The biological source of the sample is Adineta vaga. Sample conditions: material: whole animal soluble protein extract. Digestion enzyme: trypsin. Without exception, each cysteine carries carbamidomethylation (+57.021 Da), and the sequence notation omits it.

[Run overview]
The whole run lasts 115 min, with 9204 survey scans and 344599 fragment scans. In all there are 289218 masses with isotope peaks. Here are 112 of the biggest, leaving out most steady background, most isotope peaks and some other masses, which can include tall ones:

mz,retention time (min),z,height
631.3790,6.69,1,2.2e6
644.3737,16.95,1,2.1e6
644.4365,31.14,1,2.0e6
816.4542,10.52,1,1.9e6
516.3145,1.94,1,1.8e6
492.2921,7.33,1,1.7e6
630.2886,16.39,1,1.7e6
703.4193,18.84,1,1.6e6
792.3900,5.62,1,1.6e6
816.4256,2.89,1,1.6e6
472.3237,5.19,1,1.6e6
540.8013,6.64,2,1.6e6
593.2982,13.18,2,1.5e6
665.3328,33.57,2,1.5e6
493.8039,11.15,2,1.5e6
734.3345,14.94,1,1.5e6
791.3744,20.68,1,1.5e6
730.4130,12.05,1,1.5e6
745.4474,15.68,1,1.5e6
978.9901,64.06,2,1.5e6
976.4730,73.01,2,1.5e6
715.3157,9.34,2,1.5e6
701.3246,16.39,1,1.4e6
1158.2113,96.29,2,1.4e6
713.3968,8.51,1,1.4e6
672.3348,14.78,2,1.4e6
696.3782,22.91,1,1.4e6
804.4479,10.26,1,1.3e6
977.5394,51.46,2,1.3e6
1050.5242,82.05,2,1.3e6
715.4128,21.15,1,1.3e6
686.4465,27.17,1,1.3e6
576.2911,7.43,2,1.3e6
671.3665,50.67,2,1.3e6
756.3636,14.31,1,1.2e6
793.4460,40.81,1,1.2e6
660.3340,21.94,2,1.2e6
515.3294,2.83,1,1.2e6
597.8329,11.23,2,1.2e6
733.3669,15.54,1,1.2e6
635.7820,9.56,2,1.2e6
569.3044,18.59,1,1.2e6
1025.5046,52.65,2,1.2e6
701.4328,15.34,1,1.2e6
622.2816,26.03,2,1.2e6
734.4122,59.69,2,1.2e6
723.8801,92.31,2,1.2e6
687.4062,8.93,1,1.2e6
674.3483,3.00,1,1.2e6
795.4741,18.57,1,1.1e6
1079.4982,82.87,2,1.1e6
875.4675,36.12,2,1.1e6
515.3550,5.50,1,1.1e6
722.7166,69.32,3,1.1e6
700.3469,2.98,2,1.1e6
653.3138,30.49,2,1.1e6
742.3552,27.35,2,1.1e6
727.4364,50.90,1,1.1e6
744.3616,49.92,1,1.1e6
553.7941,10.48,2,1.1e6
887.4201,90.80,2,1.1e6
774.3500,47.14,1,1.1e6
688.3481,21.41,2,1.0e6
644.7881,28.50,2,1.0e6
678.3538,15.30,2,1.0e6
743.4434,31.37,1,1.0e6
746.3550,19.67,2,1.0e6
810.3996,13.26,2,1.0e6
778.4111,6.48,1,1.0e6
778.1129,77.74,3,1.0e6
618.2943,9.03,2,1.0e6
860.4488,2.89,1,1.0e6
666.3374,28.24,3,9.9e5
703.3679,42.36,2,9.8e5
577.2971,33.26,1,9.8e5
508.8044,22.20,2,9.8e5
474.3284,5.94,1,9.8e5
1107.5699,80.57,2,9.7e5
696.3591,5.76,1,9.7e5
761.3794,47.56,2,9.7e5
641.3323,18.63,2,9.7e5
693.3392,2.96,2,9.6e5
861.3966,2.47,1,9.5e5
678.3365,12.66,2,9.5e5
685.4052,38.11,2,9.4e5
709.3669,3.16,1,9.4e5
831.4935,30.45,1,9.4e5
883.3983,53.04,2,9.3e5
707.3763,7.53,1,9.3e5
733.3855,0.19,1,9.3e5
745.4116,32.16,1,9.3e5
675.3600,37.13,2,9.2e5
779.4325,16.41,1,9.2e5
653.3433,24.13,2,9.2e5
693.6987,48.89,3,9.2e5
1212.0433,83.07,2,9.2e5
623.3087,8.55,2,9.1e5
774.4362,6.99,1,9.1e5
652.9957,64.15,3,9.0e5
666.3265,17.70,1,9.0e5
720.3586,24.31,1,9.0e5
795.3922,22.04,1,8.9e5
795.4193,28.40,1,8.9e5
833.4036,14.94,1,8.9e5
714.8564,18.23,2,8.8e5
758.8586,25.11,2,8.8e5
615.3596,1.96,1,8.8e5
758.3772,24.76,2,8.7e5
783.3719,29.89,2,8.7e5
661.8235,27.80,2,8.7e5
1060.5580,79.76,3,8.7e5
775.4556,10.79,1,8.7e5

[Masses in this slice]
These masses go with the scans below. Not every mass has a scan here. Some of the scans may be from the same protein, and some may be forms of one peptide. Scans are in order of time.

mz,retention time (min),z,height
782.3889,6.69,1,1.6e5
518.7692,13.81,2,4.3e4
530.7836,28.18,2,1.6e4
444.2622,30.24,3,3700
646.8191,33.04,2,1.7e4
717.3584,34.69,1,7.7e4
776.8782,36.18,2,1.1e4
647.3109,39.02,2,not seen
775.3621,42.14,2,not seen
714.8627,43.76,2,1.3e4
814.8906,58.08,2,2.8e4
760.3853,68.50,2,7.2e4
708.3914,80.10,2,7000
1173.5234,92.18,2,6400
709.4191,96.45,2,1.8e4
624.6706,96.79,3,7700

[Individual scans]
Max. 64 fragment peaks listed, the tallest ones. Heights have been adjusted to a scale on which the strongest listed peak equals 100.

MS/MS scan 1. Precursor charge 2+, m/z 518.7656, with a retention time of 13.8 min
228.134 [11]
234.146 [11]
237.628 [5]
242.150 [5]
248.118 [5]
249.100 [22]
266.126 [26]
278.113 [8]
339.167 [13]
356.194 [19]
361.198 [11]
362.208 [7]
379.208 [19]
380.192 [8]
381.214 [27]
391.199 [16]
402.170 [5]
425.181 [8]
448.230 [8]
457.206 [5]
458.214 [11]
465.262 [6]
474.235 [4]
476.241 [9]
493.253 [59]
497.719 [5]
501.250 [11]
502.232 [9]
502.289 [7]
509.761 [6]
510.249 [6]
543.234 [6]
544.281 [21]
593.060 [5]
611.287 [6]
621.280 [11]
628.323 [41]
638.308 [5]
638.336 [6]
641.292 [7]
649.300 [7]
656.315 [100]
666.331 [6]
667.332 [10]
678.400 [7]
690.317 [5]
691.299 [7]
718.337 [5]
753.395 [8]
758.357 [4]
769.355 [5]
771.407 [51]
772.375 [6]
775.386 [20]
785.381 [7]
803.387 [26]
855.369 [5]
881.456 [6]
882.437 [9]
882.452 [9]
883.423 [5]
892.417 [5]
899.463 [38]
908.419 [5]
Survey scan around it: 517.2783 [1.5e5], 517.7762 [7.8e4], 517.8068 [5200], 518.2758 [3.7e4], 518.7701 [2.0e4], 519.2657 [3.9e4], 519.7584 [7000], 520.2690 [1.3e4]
Putative peptide: HQINYFSK (high, 99%)
From: SEC7 domain-containing protein (BJG266_LOCUS30878, A0A815XNH0, Adineta steineri)
Marked peaks: 228.134 is internal IN; 234.146 is y2; 242.150 is internal QI; 248.118 is b2-H2O; 249.100 is b2-NH3; 266.126 is b2; 278.113 is internal NY; 356.194 is internal QIN; 361.198 is b3-H2O; 379.208 is b3; 381.214 is y3; 391.199 is internal INY; 425.181 is internal NYF; 465.262 is a4; 493.253 is b4; 509.761 is prec-H2O(2+); 510.249 is prec-NH3(2+); 544.281 is y4; 628.323 is a5; 638.308 is b5-H2O; 641.292 is y5-NH3; 656.315 is b5; 753.395 is y6-H2O; 771.407 is y6; 775.386 is a6; 785.381 is b6-H2O; 803.387 is b6; 881.456 is y7-H2O; 882.437 is y7-NH3; 899.463 is y7

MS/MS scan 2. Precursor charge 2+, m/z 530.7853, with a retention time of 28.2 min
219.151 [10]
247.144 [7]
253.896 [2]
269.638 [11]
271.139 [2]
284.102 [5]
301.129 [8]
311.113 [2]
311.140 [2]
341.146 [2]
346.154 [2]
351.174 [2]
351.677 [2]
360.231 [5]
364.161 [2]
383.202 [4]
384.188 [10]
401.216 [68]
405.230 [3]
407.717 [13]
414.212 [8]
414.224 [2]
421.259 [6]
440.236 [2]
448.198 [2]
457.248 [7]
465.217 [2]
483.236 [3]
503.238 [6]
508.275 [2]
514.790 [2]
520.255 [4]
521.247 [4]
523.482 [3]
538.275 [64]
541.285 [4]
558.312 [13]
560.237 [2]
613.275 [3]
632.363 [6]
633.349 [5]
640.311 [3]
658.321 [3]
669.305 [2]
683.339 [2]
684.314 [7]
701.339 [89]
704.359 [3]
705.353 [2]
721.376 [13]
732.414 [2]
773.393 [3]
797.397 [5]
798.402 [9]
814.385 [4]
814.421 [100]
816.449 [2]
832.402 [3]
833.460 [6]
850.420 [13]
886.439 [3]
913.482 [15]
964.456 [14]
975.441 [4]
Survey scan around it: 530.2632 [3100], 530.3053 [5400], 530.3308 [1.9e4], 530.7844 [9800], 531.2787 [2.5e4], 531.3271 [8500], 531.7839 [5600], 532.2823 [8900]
Putative peptide: FVLYHPER (high, 99%)
From: SEC7 domain-containing protein (BJG266_LOCUS30878, A0A815XNH0, Adineta steineri)
Marked peaks: 219.151 is a2; 247.144 is b2; 269.638 is y4(2+); 301.129 is internal YH; 346.154 is internal HPE-H2O; 351.174 is y5(2+); 360.231 is b3; 364.161 is internal HPE; 383.202 is y3-H2O; 384.188 is y3-NH3; 401.216 is y3; 407.717 is y6(2+); 414.212 is internal LYH; 457.248 is y7(2+); 520.255 is y4-H2O; 521.247 is y4-NH3; 538.275 is y4; 683.339 is y5-H2O; 684.314 is y5-NH3; 701.339 is y5; 797.397 is y6-NH3; 814.421 is y6; 886.439 is b7; 913.482 is y7

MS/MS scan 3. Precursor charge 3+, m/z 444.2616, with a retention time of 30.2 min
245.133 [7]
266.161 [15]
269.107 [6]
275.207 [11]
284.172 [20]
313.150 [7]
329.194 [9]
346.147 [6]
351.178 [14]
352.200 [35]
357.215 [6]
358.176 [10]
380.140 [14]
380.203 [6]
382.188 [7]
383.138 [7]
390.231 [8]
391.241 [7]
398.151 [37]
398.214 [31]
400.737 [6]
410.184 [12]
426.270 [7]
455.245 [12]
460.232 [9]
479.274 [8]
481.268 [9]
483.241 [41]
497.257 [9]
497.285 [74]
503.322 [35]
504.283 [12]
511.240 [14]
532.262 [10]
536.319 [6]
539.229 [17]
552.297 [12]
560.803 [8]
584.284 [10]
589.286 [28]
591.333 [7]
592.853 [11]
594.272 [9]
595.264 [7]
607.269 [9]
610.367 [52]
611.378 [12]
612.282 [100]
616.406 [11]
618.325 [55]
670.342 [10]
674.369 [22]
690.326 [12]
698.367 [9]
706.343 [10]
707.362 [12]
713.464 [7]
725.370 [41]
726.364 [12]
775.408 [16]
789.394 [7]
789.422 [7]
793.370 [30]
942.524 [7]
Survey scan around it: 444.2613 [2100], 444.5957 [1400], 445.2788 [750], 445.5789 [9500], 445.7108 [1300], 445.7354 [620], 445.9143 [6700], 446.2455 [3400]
Putative peptide: FLKDNPLLDKK (fairly high, 90%)
From: SEC7 domain-containing protein (BJG266_LOCUS30878, A0A815XNH0, Adineta steineri)
Marked peaks: 275.207 is y2; 390.231 is y3; 503.322 is y4; 504.283 is b4; 616.406 is y5; 618.325 is b5; 713.464 is y6; 942.524 is y8

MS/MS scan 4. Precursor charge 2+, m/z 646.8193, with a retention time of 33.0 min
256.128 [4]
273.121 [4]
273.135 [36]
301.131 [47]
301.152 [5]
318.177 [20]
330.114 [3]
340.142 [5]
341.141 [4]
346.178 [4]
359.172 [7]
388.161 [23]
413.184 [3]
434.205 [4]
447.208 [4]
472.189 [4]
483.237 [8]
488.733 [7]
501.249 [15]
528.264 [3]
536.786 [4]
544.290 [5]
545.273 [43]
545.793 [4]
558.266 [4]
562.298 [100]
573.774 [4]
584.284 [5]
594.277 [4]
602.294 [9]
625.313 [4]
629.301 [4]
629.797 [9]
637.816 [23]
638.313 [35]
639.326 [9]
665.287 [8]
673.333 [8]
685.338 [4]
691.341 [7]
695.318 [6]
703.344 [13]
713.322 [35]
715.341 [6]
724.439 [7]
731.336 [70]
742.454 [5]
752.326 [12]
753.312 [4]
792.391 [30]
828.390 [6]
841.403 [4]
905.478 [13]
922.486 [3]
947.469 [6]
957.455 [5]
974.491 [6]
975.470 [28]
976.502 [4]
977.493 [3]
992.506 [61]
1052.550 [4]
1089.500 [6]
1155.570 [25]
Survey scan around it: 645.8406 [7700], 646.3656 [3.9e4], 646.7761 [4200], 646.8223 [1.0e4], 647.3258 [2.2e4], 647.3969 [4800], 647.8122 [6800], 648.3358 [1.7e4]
Putative peptide: HYSLTQPFDGK (high, 99%)
From: a variant or close relative of nitric oxide dioxygenase (OXD698_LOCUS18839, A0A819C175, Adineta steineri)
Marked peaks: 273.135 is a2; 301.131 is b2; 301.152 is y3-H2O; 346.178 is y6(2+); 388.161 is b3; 483.237 is b4-H2O; 501.249 is b4; 545.273 is y5-H2O; 573.774 is b10(2+); 584.284 is b5-H2O; 602.294 is b5; 637.816 is prec-H2O(2+); 638.313 is prec-NH3(2+); 673.333 is y6-H2O; 691.341 is y6; 713.322 is b6-NH3; 792.391 is y7; 905.478 is y8; 957.455 is b8-NH3; 974.491 is b8; 975.470 is y9-NH3; 992.506 is y9; 1089.500 is b9; 1155.570 is y10

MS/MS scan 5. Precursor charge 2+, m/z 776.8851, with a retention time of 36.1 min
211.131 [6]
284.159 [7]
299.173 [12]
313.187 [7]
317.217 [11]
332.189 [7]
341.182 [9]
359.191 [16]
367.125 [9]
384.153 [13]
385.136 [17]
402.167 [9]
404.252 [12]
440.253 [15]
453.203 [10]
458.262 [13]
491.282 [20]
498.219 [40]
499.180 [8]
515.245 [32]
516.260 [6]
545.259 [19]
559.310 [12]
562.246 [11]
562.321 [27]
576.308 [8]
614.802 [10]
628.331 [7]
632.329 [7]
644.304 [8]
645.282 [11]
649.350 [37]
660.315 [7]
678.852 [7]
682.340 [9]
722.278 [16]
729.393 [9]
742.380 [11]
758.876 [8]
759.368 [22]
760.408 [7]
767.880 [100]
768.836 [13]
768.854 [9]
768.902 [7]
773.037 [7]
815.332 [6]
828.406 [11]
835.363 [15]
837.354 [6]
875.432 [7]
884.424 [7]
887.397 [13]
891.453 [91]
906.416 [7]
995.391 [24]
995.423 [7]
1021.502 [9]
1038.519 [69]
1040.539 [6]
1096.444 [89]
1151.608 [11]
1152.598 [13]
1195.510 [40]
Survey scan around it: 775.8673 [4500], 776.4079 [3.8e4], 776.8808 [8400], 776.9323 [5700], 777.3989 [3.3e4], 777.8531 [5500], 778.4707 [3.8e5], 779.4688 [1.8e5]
Putative peptide: QGSELFNQSASSGIK (high, 99%)
From: SEC7 domain-containing protein (BJG266_LOCUS30878, A0A815XNH0, Adineta steineri)
Marked peaks: 317.217 is y3; 384.153 is b4-H2O; 385.136 is b4-NH3; 402.167 is b4; 404.252 is y4; 491.282 is y5; 498.219 is b5-NH3; 515.245 is b5; 562.321 is y6; 576.308 is y11(2+); 632.329 is y7-NH3; 644.304 is b6-H2O; 645.282 is b6-NH3; 649.350 is y7; 767.880 is prec-H2O(2+); 887.397 is b8-NH3; 891.453 is y9; 1021.502 is y10-NH3; 1038.519 is y10; 1151.608 is y11

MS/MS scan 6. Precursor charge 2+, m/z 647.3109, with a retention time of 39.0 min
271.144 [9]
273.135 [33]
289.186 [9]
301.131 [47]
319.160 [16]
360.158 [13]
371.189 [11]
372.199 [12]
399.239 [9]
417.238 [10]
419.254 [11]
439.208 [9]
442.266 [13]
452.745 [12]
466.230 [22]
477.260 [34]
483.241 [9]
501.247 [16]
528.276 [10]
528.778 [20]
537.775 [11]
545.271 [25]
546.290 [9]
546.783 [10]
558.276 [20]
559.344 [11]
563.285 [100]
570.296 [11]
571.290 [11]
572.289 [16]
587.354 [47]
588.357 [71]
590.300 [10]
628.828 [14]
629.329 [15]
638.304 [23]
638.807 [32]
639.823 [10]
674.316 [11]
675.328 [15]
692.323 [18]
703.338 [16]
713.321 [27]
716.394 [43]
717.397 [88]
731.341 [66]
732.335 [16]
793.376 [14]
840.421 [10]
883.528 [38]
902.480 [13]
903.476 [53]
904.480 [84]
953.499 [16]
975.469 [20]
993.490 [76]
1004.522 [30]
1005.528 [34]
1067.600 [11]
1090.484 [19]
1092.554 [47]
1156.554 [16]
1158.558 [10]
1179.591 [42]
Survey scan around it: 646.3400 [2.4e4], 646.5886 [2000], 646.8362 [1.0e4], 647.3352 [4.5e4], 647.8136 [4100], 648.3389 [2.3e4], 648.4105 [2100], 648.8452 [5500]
Against scan 4, this peptide measures about 0.98 Da heavier. Shared peaks include scan 4's b2 and b4. Moved by the same mass: that scan's b8 to 975.469, b9 to 1090.484, y6 to 692.323, y7 to 793.376, y9 to 993.490.
Putative peptide: HYSLTQ[Deamidated]PFDGK (high, 99%)
From: a variant or close relative of nitric oxide dioxygenase (OXD698_LOCUS18839, A0A819C175, Adineta steineri)
Marked peaks: 273.135 is a2; 301.131 is b2; 319.160 is y3; 360.158 is internal PFD; 466.230 is y4; 483.241 is b4-H2O; 501.247 is b4; 545.271 is y5-H2O; 563.285 is y5; 638.304 is prec-H2O(2+); 638.807 is prec-H2O(2+) M+1; 674.316 is y6-H2O; 692.323 is y6; 703.338 is a6; 713.321 is b6-H2O; 731.341 is b6; 793.376 is y7; 975.469 is b8; 993.490 is y9; 1090.484 is b9; 1156.554 is y10

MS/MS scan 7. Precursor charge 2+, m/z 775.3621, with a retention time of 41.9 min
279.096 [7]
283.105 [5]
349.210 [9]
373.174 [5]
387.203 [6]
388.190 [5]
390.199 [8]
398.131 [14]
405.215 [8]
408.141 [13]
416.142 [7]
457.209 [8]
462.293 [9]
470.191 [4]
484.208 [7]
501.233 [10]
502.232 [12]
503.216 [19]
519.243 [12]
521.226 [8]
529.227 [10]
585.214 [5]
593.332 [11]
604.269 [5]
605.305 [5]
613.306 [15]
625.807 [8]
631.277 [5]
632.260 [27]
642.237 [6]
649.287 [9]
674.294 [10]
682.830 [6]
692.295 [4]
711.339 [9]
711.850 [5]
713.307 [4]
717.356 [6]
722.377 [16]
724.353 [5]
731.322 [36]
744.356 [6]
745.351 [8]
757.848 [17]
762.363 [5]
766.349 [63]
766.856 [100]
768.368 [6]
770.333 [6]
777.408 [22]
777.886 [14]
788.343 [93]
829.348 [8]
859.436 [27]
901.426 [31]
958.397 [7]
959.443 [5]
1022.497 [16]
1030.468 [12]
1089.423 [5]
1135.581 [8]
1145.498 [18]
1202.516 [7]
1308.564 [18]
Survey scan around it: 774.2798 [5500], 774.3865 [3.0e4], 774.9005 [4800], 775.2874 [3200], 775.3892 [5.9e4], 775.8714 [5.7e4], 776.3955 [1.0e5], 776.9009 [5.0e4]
Putative peptide: QLYDELGPNEEDK (high, 99%)
From: nitric oxide dioxygenase (OXD698_LOCUS18839, A0A819C175, Adineta steineri)
Marked peaks: 279.096 is internal YD; 373.174 is y3-H2O; 387.203 is b3-H2O; 388.190 is b3-NH3; 405.215 is b3; 408.141 is internal YDE; 470.191 is internal PNEE; 502.232 is b4-H2O; 503.216 is b4-NH3; 521.226 is internal LYDE; 585.214 is internal PNEED; 631.277 is b5-H2O; 632.260 is b5-NH3; 649.287 is b5; 713.307 is y6-H2O; 731.322 is y6; 744.356 is b6-H2O; 745.351 is b6-NH3; 762.363 is b6; 766.349 is prec-H2O(2+); 766.856 is prec-H2O(2+) M+1; 770.333 is y7-H2O; 788.343 is y7; 901.426 is y8; 1145.498 is y10; 1308.564 is y11
Likely co-fragmented peptide: EGNDLYHEMITTK, charge 2, m/z 775.87; its peaks: 349.210 is y3; 416.142 is b4; 462.293 is y4; 529.227 is b5; 593.332 is y5; 692.295 is b6; 722.377 is y6; 829.348 is b7; 859.436 is y7; 958.397 is b8; 1022.497 is y8; 1135.581 is y9; 1202.516 is b10

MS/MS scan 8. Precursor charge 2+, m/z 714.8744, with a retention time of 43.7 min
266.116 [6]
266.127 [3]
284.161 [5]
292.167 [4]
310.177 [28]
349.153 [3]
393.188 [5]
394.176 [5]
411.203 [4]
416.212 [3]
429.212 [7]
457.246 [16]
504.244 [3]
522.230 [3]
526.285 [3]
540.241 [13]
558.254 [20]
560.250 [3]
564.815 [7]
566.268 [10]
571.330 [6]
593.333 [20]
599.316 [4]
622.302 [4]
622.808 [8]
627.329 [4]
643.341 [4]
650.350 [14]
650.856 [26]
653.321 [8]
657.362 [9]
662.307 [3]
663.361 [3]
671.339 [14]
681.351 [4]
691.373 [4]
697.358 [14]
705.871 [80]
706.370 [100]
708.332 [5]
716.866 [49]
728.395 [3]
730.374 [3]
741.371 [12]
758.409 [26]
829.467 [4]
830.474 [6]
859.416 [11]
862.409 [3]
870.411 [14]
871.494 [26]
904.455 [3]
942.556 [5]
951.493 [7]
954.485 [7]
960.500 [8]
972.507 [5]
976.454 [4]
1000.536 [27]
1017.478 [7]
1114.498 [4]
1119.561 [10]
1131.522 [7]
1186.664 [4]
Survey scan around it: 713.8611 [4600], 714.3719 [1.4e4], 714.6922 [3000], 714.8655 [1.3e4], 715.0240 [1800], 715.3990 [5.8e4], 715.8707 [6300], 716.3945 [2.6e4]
Putative peptide: ENGKEITSIFYK (high, 99%)
From: nitric oxide dioxygenase (OXD698_LOCUS18839, A0A819C175, Adineta steineri)
Marked peaks: 292.167 is y2-H2O; 310.177 is y2; 411.203 is b4-H2O; 429.212 is b4; 457.246 is y3; 540.241 is b5-H2O; 558.254 is b5; 564.815 is y9(2+); 593.333 is y10(2+); 643.341 is a6; 650.350 is y11(2+); 653.321 is b6-H2O; 657.362 is y5; 671.339 is b6; 705.871 is prec-H2O(2+); 706.370 is prec-NH3(2+); 758.409 is y6; 859.416 is b8; 871.494 is y7; 954.485 is b9-H2O; 972.507 is b9; 1000.536 is y8; 1119.561 is b10

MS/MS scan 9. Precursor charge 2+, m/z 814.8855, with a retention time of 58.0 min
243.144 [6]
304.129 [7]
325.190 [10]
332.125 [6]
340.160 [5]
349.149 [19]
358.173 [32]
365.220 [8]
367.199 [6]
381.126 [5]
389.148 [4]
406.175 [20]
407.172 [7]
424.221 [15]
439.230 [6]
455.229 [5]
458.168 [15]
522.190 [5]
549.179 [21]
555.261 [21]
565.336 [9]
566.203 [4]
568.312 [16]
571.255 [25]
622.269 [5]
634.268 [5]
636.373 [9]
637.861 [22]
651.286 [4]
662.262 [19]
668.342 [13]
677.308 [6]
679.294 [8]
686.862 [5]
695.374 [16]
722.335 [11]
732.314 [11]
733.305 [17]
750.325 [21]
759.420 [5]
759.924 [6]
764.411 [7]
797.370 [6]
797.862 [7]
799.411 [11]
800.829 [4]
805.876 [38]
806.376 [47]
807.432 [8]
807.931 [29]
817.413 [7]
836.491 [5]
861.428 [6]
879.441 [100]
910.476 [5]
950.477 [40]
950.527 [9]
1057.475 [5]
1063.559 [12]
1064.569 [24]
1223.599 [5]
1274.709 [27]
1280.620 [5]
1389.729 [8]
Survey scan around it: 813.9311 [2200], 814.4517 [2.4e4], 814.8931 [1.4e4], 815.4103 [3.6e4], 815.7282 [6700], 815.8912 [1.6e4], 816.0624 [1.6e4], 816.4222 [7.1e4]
Putative peptide: QGYGCLAPNLMGYGK (high, 99%)
From: SEC7 domain-containing protein (BJG266_LOCUS30878, A0A815XNH0, Adineta steineri)
Marked peaks: 325.190 is internal PNL; 332.125 is b3-NH3; 349.149 is b3; 367.199 is y3; 381.126 is internal YGC; 389.148 is b4-NH3; 406.175 is b4; 424.221 is y4; 549.179 is b5-NH3; 555.261 is y5; 566.203 is b5; 662.262 is b6-NH3; 668.342 is y6; 679.294 is b6; 722.335 is y13(2+); 732.314 is b7-H2O; 733.305 is b7-NH3; 750.325 is b7; 805.876 is prec-H2O(2+); 806.376 is prec-NH3(2+); 879.441 is y8; 950.477 is y9; 1057.475 is b10-NH3; 1063.559 is y10; 1223.599 is y11; 1280.620 is y12

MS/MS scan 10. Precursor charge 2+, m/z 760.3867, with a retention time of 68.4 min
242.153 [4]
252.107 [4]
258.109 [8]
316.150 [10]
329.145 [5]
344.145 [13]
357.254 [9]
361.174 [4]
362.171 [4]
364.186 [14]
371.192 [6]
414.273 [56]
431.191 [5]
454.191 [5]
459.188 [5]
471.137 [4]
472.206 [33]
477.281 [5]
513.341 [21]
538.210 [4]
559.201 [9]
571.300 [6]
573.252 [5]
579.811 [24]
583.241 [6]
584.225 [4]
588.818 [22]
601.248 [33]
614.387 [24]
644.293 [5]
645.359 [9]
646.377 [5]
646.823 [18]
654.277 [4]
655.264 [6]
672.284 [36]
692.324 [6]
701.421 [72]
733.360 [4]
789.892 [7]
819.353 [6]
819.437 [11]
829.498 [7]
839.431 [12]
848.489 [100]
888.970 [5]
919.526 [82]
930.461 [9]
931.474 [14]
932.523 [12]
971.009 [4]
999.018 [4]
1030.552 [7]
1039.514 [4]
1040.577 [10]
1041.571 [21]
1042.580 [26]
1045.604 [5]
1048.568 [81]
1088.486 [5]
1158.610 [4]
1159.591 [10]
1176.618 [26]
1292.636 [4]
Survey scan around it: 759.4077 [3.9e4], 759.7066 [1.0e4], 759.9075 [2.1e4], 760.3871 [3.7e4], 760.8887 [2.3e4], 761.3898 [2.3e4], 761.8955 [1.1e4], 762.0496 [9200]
Putative peptide: DDIQEAFSTVGPIK (high, 99%)
From: RRM domain-containing protein (BJG266_LOCUS20234, A0A814MKN4, Adineta steineri)
Marked peaks: 258.109 is internal QE; 316.150 is a3; 329.145 is internal QEA; 344.145 is b3; 357.254 is y3; 371.192 is internal IQE; 414.273 is y4; 454.191 is b4-H2O; 472.206 is b4; 513.341 is y5; 573.252 is a5; 579.811 is y11-H2O(2+); 583.241 is b5-H2O; 584.225 is b5-NH3; 588.818 is y11(2+); 601.248 is b5; 614.387 is y6; 644.293 is a6; 645.359 is y12(2+); 654.277 is b6-H2O; 655.264 is b6-NH3; 672.284 is b6; 701.421 is y7; 819.353 is b7; 848.489 is y8; 919.526 is y9; 1030.552 is y10-H2O; 1048.568 is y10; 1088.486 is b10-H2O; 1158.610 is y11-H2O; 1159.591 is y11-NH3; 1176.618 is y11

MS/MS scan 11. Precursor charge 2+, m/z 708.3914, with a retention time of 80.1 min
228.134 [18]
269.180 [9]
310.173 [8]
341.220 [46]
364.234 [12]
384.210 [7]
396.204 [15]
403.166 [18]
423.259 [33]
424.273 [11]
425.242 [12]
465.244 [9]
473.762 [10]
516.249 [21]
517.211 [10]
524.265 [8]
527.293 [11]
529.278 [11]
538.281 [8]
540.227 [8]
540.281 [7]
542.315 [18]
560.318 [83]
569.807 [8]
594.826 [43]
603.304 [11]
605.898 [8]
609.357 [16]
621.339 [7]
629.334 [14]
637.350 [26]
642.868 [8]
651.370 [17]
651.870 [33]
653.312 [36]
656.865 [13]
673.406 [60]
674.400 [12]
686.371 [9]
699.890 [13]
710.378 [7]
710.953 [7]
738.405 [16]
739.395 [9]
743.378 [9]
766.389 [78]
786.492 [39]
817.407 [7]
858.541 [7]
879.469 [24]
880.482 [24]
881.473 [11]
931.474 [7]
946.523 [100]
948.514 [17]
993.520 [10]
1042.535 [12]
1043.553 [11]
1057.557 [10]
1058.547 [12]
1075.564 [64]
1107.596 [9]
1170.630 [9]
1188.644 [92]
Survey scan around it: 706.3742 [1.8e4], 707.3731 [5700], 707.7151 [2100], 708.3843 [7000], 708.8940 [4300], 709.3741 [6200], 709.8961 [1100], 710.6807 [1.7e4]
Putative peptide: NILECIIHLYK (high, 99%)
From: SEC7 domain-containing protein (BJG266_LOCUS30878, A0A815XNH0, Adineta steineri)
Marked peaks: 228.134 is b2; 310.173 is y2; 341.220 is b3; 364.234 is internal IIH; 403.166 is internal LEC; 423.259 is y3; 465.244 is y7-NH3(2+); 473.762 is y7(2+); 516.249 is internal ILEC; 524.265 is internal CIIH; 529.278 is y8-H2O(2+); 538.281 is y8(2+); 560.318 is y4; 594.826 is y9(2+); 651.370 is y10(2+); 673.406 is y5; 699.890 is prec-NH3(2+); 743.378 is b6; 786.492 is y6; 946.523 is y7; 993.520 is b8; 1057.557 is y8-H2O; 1058.547 is y8-NH3; 1075.564 is y8; 1170.630 is y9-H2O; 1188.644 is y9

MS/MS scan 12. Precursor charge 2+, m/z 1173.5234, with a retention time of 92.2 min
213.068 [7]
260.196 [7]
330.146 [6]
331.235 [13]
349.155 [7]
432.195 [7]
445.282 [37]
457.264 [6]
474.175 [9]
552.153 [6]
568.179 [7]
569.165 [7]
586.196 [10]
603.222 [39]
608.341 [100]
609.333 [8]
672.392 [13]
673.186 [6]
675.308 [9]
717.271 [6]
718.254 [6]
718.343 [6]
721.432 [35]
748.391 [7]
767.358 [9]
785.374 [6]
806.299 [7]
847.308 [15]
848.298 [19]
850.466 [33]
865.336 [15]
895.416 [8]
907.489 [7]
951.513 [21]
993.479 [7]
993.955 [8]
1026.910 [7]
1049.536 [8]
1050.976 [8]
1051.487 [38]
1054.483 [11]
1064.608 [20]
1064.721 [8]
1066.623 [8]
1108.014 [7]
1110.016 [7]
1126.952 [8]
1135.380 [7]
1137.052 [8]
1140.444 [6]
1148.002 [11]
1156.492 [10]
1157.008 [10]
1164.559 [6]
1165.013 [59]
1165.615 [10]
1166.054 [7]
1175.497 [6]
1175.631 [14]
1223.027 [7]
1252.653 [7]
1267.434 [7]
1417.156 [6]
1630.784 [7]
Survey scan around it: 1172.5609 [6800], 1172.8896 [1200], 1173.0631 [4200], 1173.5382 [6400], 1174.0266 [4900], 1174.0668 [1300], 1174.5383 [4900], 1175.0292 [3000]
Putative peptide: MNNNENFDDGMLTEIYNAIK (high, 99%)
From: SEC7 domain-containing protein (BJG266_LOCUS30878, A0A815XNH0, Adineta steineri)
Marked peaks: 260.196 is y2; 331.235 is y3; 445.282 is y4; 457.264 is internal LTEI; 474.175 is b4; 586.196 is b5-NH3; 603.222 is b5; 608.341 is y5; 717.271 is b6; 721.432 is y6; 847.308 is b7-NH3; 850.466 is y7; 951.513 is y8; 993.955 is y17(2+); 1050.976 is y18(2+); 1064.608 is y9; 1108.014 is y19(2+); 1165.013 is prec-NH3(2+); 1252.653 is y11

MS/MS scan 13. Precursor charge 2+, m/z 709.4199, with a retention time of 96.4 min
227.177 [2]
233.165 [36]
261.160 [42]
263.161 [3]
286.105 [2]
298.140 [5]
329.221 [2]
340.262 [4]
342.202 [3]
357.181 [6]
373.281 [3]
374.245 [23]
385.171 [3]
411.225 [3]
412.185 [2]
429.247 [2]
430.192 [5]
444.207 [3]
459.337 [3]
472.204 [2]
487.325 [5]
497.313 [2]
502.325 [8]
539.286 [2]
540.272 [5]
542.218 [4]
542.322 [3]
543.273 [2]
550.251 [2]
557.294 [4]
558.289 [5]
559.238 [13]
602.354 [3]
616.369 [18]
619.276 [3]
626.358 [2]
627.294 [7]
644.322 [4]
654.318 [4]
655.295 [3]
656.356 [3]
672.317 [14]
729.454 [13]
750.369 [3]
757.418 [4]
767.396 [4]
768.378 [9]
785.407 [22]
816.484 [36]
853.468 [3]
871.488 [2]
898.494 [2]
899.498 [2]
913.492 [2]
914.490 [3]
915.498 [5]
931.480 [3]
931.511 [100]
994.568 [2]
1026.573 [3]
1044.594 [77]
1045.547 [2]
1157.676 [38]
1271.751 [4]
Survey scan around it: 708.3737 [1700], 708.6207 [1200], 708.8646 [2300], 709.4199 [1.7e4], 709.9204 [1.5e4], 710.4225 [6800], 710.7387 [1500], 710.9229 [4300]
Putative peptide: FLIIDSLNELLK (low, 50%) / FLIIDSLNELIK (low, 50%)
From: SEC7 domain-containing protein (BJG266_LOCUS30878, A0A815XNH0, Adineta steineri)
Marked peaks (top candidate): 227.177 is internal LI; 233.165 is a2; 261.160 is b2; 340.262 is internal LII; 342.202 is internal IID; 373.281 is y3; 374.245 is b3; 430.192 is internal DSLN; 444.207 is internal SLNE; 459.337 is a4; 487.325 is b4; 502.325 is y4; 602.354 is b5; 616.369 is y5; 729.454 is y6; 816.484 is y7; 898.494 is b8-H2O; 899.498 is b8-NH3; 913.492 is y8-H2O; 914.490 is y8-NH3; 931.511 is y8; 1026.573 is y9-H2O; 1044.594 is y9; 1045.547 is b9; 1157.676 is y10

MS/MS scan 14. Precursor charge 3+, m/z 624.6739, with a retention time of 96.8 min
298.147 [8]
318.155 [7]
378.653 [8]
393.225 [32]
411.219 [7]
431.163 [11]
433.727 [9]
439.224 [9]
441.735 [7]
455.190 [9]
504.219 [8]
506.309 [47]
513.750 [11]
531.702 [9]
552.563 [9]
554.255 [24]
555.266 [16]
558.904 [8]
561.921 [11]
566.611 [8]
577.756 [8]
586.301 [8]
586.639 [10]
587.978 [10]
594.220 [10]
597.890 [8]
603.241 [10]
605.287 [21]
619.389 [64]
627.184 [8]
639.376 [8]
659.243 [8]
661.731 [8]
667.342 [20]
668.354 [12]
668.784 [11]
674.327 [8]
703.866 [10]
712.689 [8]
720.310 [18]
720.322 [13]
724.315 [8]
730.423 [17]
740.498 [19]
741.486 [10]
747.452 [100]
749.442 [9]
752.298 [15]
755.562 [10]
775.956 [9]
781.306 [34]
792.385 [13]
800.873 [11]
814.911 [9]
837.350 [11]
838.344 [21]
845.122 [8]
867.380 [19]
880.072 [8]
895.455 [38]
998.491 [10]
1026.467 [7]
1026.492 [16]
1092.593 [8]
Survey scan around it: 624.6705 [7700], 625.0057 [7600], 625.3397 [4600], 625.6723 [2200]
Putative peptide: TSEHVLIDMVQLLFAR (high, 99%)
From: SEC7 domain-containing protein (BJG266_LOCUS30878, A0A815XNH0, Adineta steineri)
Marked peaks: 393.225 is y3; 439.224 is b8-H2O(2+); 455.190 is b4; 506.309 is y4; 513.750 is b9(2+); 554.255 is b5; 619.389 is y5; 667.342 is b6; 730.423 is y6-NH3; 747.452 is y6; 895.455 is b8; 1026.492 is b9; 1092.593 is y9

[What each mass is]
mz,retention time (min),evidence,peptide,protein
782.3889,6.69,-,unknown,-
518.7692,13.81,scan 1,HQINYFSK,SEC7 domain-containing protein (A0A815XNH0)
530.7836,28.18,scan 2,FVLYHPER,SEC7 domain-containing protein (A0A815XNH0)
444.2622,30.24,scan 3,FLKDNPLLDKK,SEC7 domain-containing protein (A0A815XNH0)
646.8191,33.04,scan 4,HYSLTQPFDGK,a variant or close relative of nitric oxide dioxygenase (A0A819C175)
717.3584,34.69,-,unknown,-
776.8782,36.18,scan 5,QGSELFNQSASSGIK,SEC7 domain-containing protein (A0A815XNH0)
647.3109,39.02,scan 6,HYSLTQ[Deamidated]PFDGK,a variant or close relative of nitric oxide dioxygenase (A0A819C175)
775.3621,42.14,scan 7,QLYDELGPNEEDK,nitric oxide dioxygenase (A0A819C175)
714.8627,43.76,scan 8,ENGKEITSIFYK,nitric oxide dioxygenase (A0A819C175)
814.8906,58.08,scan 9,QGYGCLAPNLMGYGK,SEC7 domain-containing protein (A0A815XNH0)
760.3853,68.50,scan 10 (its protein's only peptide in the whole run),DDIQEAFSTVGPIK,RRM domain-containing protein (A0A814MKN4) (rests on one peptide)
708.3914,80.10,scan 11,NILECIIHLYK,SEC7 domain-containing protein (A0A815XNH0)
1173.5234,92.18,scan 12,MNNNENFDDGMLTEIYNAIK,SEC7 domain-containing protein (A0A815XNH0)
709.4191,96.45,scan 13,FLIIDSLNELLK (I or L uncertain),SEC7 domain-containing protein (A0A815XNH0)
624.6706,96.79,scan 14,TSEHVLIDMVQLLFAR,SEC7 domain-containing protein (A0A815XNH0)

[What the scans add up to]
- Scans 1, 2, 3, 5, 9, 11, 12, 13 and 14: 9 peptides of SEC7 domain-containing protein (BJG266_LOCUS30878, A0A815XNH0, Adineta steineri). These scans cover residues 184-199, 620-634, 654-664, 776-795, 946-956, 1047-1058, 1689-1711 and 1757-1764 of its 1962 residues.
- Scans 4, 6, 7 and 8: 3 peptides of nitric oxide dioxygenase (OXD698_LOCUS18839, A0A819C175, Adineta steineri) or of its close relatives.